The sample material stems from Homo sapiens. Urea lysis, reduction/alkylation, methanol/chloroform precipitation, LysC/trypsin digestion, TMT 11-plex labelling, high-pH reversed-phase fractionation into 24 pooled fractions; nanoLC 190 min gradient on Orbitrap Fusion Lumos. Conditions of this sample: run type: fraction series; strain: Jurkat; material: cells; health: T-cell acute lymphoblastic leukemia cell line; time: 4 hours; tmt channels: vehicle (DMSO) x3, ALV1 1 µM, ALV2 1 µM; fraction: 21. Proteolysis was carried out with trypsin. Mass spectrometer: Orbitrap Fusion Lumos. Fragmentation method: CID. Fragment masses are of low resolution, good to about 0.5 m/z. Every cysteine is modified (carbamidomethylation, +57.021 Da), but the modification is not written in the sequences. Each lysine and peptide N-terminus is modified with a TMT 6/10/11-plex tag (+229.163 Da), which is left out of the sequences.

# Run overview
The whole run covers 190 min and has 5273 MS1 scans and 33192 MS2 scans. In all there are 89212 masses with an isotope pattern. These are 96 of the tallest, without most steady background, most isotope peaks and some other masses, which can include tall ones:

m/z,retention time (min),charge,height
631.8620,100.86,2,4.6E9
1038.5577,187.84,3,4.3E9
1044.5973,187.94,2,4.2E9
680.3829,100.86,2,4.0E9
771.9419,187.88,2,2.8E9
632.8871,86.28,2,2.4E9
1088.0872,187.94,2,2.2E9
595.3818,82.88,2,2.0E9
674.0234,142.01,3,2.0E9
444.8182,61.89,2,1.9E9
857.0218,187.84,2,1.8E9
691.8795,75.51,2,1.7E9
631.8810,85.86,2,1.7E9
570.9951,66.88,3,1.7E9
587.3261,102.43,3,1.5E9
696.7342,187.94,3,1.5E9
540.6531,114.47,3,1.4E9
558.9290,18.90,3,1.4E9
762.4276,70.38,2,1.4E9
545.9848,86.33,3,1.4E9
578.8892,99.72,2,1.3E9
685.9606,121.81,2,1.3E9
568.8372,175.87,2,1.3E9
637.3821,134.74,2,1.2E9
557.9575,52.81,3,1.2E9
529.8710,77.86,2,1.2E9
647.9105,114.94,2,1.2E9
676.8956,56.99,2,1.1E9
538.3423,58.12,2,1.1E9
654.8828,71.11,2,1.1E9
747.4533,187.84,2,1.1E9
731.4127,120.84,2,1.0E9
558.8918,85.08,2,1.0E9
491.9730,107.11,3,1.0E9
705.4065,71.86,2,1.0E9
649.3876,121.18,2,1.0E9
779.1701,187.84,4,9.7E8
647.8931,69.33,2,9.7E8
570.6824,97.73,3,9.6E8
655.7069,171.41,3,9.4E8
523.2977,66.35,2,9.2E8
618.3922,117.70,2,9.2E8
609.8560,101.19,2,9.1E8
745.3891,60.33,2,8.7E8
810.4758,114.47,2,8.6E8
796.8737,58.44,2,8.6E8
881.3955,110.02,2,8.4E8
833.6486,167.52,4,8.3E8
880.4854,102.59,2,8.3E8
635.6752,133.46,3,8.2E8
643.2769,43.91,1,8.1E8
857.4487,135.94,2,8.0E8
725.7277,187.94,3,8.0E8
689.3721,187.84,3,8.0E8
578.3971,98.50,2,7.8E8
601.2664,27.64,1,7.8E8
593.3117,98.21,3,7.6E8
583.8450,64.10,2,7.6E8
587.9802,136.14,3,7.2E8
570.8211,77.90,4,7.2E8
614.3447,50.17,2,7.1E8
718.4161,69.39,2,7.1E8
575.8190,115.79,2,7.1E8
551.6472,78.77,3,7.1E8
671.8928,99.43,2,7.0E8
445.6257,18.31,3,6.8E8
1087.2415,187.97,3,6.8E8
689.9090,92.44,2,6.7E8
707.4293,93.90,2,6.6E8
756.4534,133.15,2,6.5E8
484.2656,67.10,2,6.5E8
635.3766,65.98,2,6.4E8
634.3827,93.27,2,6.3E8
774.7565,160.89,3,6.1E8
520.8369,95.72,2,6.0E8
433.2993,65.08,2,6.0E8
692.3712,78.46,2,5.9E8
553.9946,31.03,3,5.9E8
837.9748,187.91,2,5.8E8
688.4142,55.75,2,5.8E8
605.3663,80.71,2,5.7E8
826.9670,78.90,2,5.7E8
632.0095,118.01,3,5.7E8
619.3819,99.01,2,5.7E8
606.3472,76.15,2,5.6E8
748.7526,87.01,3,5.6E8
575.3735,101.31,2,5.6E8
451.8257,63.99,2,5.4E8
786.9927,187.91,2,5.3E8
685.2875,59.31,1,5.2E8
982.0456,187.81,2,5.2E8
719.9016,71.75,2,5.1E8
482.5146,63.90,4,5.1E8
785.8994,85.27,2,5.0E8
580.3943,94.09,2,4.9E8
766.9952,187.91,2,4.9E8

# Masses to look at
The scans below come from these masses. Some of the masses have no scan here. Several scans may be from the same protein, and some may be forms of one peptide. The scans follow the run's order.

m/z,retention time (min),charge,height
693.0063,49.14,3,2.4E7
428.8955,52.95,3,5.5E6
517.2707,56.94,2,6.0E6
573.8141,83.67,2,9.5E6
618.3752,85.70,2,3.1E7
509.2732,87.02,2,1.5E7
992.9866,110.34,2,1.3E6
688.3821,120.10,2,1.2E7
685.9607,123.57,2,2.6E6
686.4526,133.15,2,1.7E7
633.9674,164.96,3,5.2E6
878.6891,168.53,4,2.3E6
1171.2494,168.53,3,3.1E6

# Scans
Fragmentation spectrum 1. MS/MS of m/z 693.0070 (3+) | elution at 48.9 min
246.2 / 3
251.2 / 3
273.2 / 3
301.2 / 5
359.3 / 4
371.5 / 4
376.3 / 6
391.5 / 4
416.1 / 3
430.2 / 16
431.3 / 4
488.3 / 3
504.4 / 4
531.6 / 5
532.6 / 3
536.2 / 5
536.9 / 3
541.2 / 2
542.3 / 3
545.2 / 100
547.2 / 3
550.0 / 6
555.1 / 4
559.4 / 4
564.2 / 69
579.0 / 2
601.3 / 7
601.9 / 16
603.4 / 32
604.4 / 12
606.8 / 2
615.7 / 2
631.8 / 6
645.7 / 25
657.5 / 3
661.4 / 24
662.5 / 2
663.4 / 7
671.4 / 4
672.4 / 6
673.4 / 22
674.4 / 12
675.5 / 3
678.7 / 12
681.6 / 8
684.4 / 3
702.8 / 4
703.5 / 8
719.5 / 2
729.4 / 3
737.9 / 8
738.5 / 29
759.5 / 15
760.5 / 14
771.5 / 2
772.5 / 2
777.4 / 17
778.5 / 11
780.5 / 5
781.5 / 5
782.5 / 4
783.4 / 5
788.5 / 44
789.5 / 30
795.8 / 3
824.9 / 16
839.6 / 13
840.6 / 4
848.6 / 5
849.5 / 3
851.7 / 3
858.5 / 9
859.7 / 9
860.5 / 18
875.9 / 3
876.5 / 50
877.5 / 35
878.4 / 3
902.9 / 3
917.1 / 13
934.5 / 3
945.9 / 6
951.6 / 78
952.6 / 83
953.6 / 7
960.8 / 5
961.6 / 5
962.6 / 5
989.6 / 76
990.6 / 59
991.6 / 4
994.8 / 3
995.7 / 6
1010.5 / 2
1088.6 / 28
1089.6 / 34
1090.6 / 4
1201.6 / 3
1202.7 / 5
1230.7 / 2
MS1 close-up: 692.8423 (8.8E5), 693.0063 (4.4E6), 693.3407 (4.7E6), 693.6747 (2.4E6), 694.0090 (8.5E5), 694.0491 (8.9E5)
Peak assignments: 545.2 = y9++, 951.6 = y8+, 989.6 = b7+, 564.2 = b8++, 990.6 = b7+ iso1, 876.5 = b6+, 788.5 = y7+, 877.5 = b6+ iso1, 603.4 = b3+, 1088.6 = y9+, 645.7 = b9++, 673.4 = y6+, 777.4 = b5+, 759.5 = b5-H2O+, 674.4 = y6+ iso1, 604.4 = b3+ iso1, 778.5 = b5+ iso1, 858.5 = b6-H2O+, 737.9 = y13++, 601.3 = y10++, 672.4 = b4-H2O+, 559.4 = y5+, 488.3 = b2+, 1201.6 = y10+, 246.2 = y2+, 771.5 = y7-NH3+
Top candidate: EEDSSVIHYDNEAIAR
Match probability: 0.99
Protein: Chromodomain-helicase-DNA-binding protein 3 (CHD3, Q12873)

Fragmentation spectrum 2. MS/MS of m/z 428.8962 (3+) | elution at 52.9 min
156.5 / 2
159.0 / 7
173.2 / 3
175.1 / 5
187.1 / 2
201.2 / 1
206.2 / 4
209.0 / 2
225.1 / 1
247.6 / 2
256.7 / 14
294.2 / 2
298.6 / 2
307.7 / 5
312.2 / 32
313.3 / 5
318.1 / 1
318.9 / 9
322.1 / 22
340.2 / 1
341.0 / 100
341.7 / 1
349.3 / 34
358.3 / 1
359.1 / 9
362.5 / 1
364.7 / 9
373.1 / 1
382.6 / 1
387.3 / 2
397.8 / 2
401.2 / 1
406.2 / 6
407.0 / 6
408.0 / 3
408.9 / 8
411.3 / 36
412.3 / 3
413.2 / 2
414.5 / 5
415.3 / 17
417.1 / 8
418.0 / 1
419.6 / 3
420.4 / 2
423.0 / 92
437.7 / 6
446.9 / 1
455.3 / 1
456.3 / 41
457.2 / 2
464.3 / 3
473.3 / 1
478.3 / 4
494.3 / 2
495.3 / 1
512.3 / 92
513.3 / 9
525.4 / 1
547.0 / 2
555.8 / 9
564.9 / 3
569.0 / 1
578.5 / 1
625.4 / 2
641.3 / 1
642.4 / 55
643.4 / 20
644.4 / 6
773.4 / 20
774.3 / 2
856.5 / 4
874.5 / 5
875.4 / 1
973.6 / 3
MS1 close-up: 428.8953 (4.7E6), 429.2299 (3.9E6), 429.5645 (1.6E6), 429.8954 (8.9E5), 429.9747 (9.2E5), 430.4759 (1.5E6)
Peak assignments: 512.3 = y4+, 423.0 = parent-H2O+++, 642.4 = b3+, 456.3 = b2+, 411.3 = y3+, 312.2 = y2+, 322.1 = y5++, 773.4 = b4+, 415.3 = y6++, 256.7 = y4++, 513.3 = y4+ iso1, 555.8 = b7++, 159.0 = imm W, 406.2 = y6-H2O++, 437.7 = b5++, 175.1 = y1+, 874.5 = b5+, 856.5 = b5-H2O+, 478.3 = b6-H2O++, 206.2 = y3++, 973.6 = b6+, 412.3 = y3+ iso1, 774.3 = b4+ iso1, 494.3 = y4-H2O+, 457.2 = b2+ iso1, 875.4 = b5+ iso1
Top candidate: PEWMTVHR
Match probability: 0.99
Protein: Chromodomain-helicase-DNA-binding protein 3 (CHD3, Q12873)

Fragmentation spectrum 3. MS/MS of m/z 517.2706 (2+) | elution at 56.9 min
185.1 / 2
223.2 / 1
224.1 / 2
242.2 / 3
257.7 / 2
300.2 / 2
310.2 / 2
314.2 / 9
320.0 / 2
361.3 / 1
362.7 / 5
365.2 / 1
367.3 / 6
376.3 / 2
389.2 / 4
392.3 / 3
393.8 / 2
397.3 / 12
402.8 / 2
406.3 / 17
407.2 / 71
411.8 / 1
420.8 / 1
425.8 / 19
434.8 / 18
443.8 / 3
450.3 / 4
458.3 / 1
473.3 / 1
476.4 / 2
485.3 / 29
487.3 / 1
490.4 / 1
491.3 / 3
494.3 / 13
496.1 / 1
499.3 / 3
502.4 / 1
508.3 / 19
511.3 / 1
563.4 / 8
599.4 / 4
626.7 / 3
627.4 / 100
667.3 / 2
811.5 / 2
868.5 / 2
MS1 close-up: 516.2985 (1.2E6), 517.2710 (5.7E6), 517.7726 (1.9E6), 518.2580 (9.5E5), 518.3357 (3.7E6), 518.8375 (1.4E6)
Peak assignments: 627.4 = b3+, 407.2 = y4+, 425.8 = b6-H2O++, 508.3 = parent-H2O++, 434.8 = b6++, 406.3 = b5++, 397.3 = b5-H2O++, 367.3 = b1+, 389.2 = y4-H2O+, 599.4 = a3+, 868.5 = b6+, 667.3 = y6+, 811.5 = b5+, 310.2 = y3+
Top candidate: HM(ox)LPSGF
Match probability: 0.99
Protein: Large ribosomal subunit protein eL32 (RPL32, P62910)

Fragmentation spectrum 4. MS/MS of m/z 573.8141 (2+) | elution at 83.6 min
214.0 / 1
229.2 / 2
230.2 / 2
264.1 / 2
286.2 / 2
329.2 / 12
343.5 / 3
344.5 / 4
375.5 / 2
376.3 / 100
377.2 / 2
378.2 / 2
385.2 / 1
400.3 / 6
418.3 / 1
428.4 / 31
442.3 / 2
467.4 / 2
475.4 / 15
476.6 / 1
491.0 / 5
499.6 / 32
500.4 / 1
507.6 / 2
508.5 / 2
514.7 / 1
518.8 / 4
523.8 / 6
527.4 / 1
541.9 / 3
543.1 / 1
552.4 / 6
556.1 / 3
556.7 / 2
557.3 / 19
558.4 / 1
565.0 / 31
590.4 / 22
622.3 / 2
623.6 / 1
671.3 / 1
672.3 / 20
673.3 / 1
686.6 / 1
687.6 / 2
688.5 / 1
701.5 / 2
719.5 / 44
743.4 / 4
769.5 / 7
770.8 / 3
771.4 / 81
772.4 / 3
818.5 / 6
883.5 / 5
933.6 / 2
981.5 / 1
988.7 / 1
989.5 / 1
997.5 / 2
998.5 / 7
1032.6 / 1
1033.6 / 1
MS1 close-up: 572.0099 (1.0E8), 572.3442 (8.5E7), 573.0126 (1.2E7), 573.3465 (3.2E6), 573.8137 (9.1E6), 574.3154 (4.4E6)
Peak assignments: 565.0 = parent-H2O++, 375.5 = y3+
Top candidate: M(ox)FFTISR
Match probability: 0.90
Protein: Coiled-coil domain-containing protein 126 (CCDC126, Q96EE4)

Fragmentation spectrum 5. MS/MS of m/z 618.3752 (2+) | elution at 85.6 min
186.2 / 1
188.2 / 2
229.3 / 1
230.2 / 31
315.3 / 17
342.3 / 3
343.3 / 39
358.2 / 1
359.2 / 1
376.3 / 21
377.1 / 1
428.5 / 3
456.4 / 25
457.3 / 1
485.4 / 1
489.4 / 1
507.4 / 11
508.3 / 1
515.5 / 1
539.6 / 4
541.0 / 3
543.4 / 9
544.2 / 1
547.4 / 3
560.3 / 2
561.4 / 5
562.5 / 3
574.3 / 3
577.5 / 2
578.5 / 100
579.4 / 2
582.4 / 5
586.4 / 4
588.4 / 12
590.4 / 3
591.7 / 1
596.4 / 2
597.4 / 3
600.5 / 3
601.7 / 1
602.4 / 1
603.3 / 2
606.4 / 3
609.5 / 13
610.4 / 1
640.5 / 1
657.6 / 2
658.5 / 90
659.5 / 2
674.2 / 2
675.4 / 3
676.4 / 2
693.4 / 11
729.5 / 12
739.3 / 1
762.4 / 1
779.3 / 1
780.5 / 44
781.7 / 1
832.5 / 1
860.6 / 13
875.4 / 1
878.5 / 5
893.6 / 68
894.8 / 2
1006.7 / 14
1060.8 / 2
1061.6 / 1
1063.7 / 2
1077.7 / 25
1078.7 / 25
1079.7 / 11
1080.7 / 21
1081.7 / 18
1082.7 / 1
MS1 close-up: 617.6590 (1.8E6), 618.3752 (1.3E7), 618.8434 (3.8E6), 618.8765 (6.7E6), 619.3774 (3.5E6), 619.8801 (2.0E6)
Peak assignments: 578.5 = y3+, 658.5 = b4+, 893.6 = y6+, 780.5 = y5+, 343.3 = b1+, 456.4 = b2+, 376.3 = y1+, 315.3 = a1+, 609.5 = parent-H2O++, 860.6 = b6+, 729.5 = b5+, 693.4 = y4+, 507.4 = y2+, 543.4 = b3+, 561.4 = y3-NH3+, 675.4 = y4-H2O+, 428.5 = a2+, 579.4 = y3+ iso1, 560.3 = y3-H2O+, 659.5 = b4+ iso1, 894.8 = y6+ iso1, 457.3 = b2+ iso1, 508.3 = y2+ iso1, 781.7 = y5+ iso1, 544.2 = b3+ iso1
Top candidate: IISDAMK
Match probability: 0.99
Protein: 60 kDa heat shock protein, mitochondrial (HSPD1, P10809)

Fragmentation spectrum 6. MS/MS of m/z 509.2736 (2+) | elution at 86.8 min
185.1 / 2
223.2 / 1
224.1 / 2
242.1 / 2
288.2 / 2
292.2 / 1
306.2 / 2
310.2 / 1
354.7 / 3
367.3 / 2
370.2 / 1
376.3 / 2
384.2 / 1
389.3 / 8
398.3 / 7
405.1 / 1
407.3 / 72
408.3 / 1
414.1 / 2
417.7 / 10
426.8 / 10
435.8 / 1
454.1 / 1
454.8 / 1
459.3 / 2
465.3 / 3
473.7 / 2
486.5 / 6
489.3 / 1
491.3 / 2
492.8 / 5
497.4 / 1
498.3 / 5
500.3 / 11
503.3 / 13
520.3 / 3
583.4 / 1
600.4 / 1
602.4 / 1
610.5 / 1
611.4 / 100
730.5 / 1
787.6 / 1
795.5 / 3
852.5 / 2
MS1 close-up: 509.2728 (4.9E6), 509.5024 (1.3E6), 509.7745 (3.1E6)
Against scan 3, the neutral mass is about 15.99 Da lighter. Shared peaks include that scan's b1+ and y4+. Moved by the same mass, divided by the ion's charge: scan 3's b3+ to 611.4, b5+ to 795.5, b5++ to 398.3, b6+ to 852.5, b6++ to 426.8.
Peak assignments: 611.4 = b3+, 407.3 = y4+, 500.3 = parent-H2O++, 426.8 = b6++, 417.7 = b6-H2O++, 389.3 = y4-H2O+, 398.3 = b5++, 498.3 = b2+, 520.3 = y5+, 354.7 = b4++, 795.5 = b5+, 852.5 = b6+, 367.3 = b1+, 408.3 = y4+ iso1
Top candidate: HMLPSGF
Match probability: 0.99
Protein: Large ribosomal subunit protein eL32 (RPL32, P62910)

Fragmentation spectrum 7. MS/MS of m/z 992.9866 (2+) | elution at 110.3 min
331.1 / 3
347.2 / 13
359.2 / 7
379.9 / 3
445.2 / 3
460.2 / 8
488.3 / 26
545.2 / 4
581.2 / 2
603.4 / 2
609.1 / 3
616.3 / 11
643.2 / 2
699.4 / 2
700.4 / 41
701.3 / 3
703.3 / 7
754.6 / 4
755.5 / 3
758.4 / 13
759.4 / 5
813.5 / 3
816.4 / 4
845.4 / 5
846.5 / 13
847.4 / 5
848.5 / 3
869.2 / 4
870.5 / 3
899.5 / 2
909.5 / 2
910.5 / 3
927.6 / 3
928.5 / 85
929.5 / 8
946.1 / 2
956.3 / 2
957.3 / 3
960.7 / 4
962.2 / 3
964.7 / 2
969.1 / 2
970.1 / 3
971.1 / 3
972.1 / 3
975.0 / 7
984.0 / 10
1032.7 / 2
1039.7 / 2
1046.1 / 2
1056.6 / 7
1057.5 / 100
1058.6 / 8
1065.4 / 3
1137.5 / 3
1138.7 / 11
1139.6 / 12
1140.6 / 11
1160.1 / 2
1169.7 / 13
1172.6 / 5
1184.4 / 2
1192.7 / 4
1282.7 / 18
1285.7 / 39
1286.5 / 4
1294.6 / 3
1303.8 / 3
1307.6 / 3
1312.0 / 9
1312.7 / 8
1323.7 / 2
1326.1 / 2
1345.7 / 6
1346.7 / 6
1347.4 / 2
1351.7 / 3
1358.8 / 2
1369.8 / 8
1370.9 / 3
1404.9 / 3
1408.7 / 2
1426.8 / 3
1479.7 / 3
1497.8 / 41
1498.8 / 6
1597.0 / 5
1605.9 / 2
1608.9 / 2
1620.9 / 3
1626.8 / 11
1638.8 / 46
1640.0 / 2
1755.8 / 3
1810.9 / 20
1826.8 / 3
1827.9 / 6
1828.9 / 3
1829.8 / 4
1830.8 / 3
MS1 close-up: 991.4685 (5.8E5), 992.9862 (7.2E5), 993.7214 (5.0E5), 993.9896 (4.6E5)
Peak assignments: 1057.5 = y11+, 928.5 = b6+, 1638.8 = b14+, 1497.8 = y15+, 700.4 = b4+, 1285.7 = y13+, 488.3 = b2+, 1810.9 = b16+, 1282.7 = b10+, 347.2 = y3+, 1169.7 = b9+, 616.3 = y6+, 1626.8 = y16+, 984.0 = parent-H2O++, 929.5 = y9+, 1058.6 = y11+ iso1, 460.2 = a2+, 1369.8 = b11+, 1056.6 = b8+, 359.2 = b1+, 703.3 = y7+, 1498.8 = y15+ iso1, 1172.6 = y12+, 1286.5 = y13+ iso1, 816.4 = y8+, 701.3 = b4+ iso1, 1479.7 = y15-H2O+, 813.5 = b5+, 910.5 = b6-H2O+, 1370.9 = b11+ iso1, 1620.9 = b14-H2O+, 1351.7 = b11-H2O+, 1426.8 = b12+, 445.2 = y4-NH3+, 1608.9 = y16-H2O+, 1408.7 = b12-H2O+, 1640.0 = b14+ iso1
Top candidate: EEPDLDGALLSGPDGDR
Match probability: 0.99
Protein: Zinc finger and BTB domain-containing protein 10 (ZBTB10, Q96DT7)

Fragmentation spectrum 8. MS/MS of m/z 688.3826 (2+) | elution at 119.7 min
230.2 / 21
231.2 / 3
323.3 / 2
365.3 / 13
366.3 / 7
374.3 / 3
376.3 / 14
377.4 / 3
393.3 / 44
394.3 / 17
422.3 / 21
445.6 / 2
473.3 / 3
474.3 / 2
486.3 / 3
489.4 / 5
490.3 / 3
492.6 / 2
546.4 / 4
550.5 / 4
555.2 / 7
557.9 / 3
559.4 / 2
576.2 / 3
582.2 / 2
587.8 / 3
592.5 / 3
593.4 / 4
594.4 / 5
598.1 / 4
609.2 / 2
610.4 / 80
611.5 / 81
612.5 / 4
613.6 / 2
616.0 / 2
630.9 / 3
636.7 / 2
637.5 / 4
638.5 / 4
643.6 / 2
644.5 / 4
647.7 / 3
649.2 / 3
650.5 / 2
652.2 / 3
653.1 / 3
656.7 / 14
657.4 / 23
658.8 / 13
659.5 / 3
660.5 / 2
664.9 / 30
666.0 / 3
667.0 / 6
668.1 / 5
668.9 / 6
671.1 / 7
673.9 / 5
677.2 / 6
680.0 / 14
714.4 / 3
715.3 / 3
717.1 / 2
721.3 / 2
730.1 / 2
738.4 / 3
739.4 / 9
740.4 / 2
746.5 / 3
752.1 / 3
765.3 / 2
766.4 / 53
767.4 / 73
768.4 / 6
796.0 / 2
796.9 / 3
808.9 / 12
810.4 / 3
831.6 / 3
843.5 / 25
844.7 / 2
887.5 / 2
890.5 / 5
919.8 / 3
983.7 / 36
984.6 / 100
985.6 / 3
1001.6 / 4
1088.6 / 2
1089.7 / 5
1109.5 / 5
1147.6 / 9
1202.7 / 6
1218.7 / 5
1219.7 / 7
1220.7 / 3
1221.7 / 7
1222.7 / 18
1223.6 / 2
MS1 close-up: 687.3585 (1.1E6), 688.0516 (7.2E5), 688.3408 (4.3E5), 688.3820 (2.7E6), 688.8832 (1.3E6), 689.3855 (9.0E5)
Peak assignments: 610.4 = y5+, 766.4 = b4+, 393.3 = b1+, 983.7 = y8+, 365.3 = a1+, 739.4 = y6+, 593.4 = y5-NH3+, 637.5 = b3+, 738.4 = a4+, 740.4 = y6+ iso1, 1088.6 = b7+
Top candidate: YPFEPPQIR
Match probability: 0.90
Protein: Ubiquitin-conjugating enzyme E2 T (UBE2T, Q9NPD8)

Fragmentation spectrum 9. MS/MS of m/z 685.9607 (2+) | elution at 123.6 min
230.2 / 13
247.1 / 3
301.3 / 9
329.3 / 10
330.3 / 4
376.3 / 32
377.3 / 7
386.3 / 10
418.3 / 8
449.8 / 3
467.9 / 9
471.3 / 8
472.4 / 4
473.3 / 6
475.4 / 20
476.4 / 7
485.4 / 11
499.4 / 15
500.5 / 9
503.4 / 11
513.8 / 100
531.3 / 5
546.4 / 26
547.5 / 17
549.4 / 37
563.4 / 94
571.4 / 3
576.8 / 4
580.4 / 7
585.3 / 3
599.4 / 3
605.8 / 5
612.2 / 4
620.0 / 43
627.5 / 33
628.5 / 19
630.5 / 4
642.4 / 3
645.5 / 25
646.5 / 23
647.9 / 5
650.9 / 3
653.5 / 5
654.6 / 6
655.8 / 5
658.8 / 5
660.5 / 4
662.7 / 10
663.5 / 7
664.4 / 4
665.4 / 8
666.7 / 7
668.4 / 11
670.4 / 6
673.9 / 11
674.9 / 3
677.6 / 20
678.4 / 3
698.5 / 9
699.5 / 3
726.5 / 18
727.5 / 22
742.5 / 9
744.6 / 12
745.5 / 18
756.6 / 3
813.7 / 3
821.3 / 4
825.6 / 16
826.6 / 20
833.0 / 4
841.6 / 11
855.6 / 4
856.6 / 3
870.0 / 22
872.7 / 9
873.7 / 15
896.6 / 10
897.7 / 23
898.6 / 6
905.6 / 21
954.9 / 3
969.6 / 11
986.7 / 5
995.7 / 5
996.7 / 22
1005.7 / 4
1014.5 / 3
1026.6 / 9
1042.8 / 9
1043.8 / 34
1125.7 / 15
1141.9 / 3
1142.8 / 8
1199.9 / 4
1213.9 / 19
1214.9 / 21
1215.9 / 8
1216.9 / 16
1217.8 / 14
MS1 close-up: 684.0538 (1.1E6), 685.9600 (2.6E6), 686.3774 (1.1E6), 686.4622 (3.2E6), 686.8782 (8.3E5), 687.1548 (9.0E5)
Peak assignments: 627.5 = b4+, 376.3 = y1+, 546.4 = y3+, 645.5 = y4+, 727.5 = y5-NH3+, 475.4 = y2+, 726.5 = b5+, 825.6 = b6+, 499.4 = b3+, 744.6 = y5+, 896.6 = b7+, 386.3 = b2+, 329.3 = b1+, 301.3 = a1+, 1042.8 = y8+, 872.7 = y6+, 698.5 = a5+, 471.3 = a3+, 377.3 = y1+ iso1, 476.4 = y2+ iso1, 995.7 = b8+, 855.6 = y6-NH3+
Top candidate: VGLQVVAVK
Match probability: 0.99
Protein: 60 kDa heat shock protein, mitochondrial (HSPD1, P10809)

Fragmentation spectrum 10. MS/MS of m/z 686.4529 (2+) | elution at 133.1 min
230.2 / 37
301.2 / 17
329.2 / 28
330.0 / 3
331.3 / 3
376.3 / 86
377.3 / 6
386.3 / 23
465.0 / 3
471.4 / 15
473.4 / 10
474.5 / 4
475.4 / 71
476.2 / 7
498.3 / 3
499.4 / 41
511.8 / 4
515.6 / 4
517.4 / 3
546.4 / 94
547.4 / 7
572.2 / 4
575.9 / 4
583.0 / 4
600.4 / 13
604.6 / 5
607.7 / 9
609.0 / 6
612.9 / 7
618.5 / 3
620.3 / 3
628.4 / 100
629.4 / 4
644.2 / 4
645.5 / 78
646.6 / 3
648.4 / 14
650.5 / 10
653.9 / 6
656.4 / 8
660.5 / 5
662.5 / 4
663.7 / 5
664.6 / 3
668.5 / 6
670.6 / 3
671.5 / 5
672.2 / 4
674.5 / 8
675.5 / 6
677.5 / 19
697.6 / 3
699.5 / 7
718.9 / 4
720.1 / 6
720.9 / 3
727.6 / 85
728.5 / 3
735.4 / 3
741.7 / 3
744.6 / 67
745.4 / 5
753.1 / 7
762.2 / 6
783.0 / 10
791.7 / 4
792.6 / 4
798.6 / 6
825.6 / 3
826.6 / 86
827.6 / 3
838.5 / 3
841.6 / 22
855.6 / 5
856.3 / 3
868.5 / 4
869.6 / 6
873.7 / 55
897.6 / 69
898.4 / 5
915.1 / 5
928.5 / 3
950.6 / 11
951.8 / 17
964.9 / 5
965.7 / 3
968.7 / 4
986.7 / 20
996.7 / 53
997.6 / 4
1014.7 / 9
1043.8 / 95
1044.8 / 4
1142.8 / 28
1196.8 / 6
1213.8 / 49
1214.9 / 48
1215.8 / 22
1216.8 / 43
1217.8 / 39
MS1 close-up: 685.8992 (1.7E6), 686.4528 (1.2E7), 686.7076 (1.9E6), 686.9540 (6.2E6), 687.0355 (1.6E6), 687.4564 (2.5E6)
Compared with scan 9, this peptide measures about 0.98 Da heavier. Recurring here: that scan's b1+, b2+, b3+, y1+, y2+, y3+, y4+ and y5+.
Peak assignments: 628.4 = b4+, 1043.8 = y8+, 546.4 = y3+, 376.3 = y1+, 826.6 = b6+, 727.6 = b5+, 645.5 = y4+, 475.4 = y2+, 897.6 = b7+, 744.6 = y5+, 873.7 = y6+, 996.7 = b8+, 499.4 = b3+, 329.2 = b1+, 386.3 = b2+, 986.7 = y7+, 677.5 = parent-H2O++, 301.2 = a1+, 471.4 = a3+, 600.4 = a4+, 547.4 = y3+ iso1, 699.5 = a5+, 476.2 = y2+ iso1, 377.3 = y1+ iso1, 798.6 = a6+, 898.4 = b7+ iso1, 855.6 = y6-H2O+, 629.4 = b4+ iso1, 997.6 = b8+ iso1, 1044.8 = y8+ iso1, 827.6 = b6+ iso1, 728.5 = b5+ iso1, 646.6 = y4+ iso1
Top candidate: VGLQ(deam)VVAVK
Match probability: 0.99
Protein: 60 kDa heat shock protein, mitochondrial (HSPD1, P10809)

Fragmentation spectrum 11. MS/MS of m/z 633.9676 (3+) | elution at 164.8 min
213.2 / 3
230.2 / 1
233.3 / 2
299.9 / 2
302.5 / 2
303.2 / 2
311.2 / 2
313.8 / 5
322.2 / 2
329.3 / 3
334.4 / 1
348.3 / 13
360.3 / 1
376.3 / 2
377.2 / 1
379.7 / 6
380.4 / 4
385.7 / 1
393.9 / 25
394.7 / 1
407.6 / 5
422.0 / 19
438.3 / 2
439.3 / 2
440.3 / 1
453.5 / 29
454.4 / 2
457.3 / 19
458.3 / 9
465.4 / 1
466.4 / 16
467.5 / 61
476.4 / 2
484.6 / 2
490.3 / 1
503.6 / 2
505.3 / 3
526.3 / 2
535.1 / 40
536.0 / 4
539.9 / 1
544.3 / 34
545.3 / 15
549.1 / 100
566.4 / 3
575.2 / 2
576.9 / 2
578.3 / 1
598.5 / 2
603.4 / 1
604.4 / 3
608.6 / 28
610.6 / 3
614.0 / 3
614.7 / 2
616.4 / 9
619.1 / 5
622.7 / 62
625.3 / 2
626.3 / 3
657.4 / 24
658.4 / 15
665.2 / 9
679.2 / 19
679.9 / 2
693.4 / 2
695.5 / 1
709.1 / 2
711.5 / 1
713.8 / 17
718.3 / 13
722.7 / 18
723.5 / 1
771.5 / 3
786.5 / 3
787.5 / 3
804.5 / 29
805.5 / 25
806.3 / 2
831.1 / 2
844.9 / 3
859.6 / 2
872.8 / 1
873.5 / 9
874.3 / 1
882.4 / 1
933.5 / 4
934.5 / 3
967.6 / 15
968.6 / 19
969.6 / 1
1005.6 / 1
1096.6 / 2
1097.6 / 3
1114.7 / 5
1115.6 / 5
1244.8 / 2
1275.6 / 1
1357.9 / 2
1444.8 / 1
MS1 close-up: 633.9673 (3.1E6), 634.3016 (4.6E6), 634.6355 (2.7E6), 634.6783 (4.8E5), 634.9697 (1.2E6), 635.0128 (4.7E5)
Peak assignments: 549.1 = b6++, 622.7 = b7++, 467.5 = b5++, 544.3 = y5+, 804.5 = y7+, 393.9 = b4++ or y7-H2O++, 657.4 = y6+, 679.2 = b8++, 457.3 = y4+, 722.7 = b9++, 466.4 = b2+, 545.3 = y5+ iso1, 967.6 = y8+, 718.3 = y11++, 313.8 = b3++, 1114.7 = y9+, 933.5 = b5+, 934.5 = b5+ iso1, 213.2 = y2+, 626.3 = b3+
Top candidate: VHCCFYFISPFGH
Match probability: 0.99
Protein: Septin-2 (SEPTIN2, Q15019)

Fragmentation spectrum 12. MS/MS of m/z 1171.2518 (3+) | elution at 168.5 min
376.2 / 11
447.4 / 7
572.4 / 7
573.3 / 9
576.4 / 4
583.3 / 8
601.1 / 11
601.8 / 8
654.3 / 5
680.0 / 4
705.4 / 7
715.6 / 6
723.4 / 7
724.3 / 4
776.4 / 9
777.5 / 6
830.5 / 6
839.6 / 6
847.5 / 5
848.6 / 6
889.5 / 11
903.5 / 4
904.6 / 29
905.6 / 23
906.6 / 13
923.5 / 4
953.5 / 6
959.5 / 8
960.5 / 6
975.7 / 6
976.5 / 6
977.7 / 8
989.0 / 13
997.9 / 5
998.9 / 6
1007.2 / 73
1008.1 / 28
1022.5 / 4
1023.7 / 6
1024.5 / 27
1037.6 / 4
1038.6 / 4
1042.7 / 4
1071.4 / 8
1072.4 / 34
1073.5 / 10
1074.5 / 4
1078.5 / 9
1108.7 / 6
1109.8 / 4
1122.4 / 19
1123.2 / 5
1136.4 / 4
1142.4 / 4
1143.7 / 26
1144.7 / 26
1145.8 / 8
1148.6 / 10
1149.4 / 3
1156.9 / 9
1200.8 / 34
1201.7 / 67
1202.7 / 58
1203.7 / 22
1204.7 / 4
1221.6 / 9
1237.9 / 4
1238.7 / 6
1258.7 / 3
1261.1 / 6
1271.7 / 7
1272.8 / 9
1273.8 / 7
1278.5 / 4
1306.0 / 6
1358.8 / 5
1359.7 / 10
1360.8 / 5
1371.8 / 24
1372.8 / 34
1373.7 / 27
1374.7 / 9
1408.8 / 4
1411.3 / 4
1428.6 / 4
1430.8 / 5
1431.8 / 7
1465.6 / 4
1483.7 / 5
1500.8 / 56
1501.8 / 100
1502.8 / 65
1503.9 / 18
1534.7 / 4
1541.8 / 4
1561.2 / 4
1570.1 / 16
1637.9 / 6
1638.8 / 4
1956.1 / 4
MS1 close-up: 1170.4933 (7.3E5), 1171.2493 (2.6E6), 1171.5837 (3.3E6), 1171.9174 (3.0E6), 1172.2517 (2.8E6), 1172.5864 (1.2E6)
Peak assignments: 1201.7 = b9+, 1202.7 = b9+ iso1, 1500.8 = b12+, 1200.8 = y11+, 904.6 = y7+, 1143.7 = y10+, 1371.8 = b11+, 601.1 = y11++, 376.2 = y1+, 1359.7 = b26-H2O++, 1156.9 = b20++, 776.4 = y5+, 1071.4 = y20++, 977.7 = b16++, 959.5 = b7+, 705.4 = y4+, 572.4 = y10++, 447.4 = y2+, 1271.7 = y12+, 975.7 = y8+, 777.5 = y5+ iso1, 715.6 = y14++, 1358.8 = y13+, 847.5 = y6+, 680.0 = y13++, 576.4 = y3+, 1541.8 = y15-NH3+, 1258.7 = b10+
Top candidate: GADEEVELEGLEPQDLEASAGPAAGAAEEAK
Match probability: 0.99
Protein: Zinc finger and BTB domain-containing protein 10 (ZBTB10, Q96DT7)

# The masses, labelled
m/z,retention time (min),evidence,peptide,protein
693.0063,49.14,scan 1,EEDSSVIHYDNEAIAR,CHD3
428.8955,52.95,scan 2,PEWMTVHR,CHD3
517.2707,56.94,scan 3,HM(ox)LPSGF,RPL32
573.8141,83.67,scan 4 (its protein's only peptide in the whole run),M(ox)FFTISR,CCDC126 (rests on one peptide)
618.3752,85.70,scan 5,IISDAMK,HSPD1
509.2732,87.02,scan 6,HMLPSGF,RPL32
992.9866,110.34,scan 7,EEPDLDGALLSGPDGDR,ZBTB10
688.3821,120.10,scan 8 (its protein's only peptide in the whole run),YPFEPPQIR,UBE2T (rests on one peptide)
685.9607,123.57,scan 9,VGLQVVAVK,HSPD1
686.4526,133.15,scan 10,VGLQ(deam)VVAVK,HSPD1
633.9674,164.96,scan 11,VHCCFYFISPFGH,SEPTIN2
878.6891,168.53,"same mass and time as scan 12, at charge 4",GADEEVELEGLEPQDLEASAGPAAGAAEEAK,ZBTB10
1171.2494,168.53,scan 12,GADEEVELEGLEPQDLEASAGPAAGAAEEAK,ZBTB10

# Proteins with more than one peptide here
- Scans 1 and 2: 2 peptides of Chromodomain-helicase-DNA-binding protein 3 (CHD3, Q12873). These scans cover residues 628-635 and 1247-1262 of its 2000 residues.
- Scans 5, 9 and 10: 2 peptides of 60 kDa heat shock protein, mitochondrial (HSPD1, P10809). These scans cover residues 185-191 and 293-301 of its 573 residues.
- Scans 7 and 12: 2 peptides of Zinc finger and BTB domain-containing protein 10 (ZBTB10, Q96DT7). These scans cover residues 62-92 and 618-634 of its 871 residues.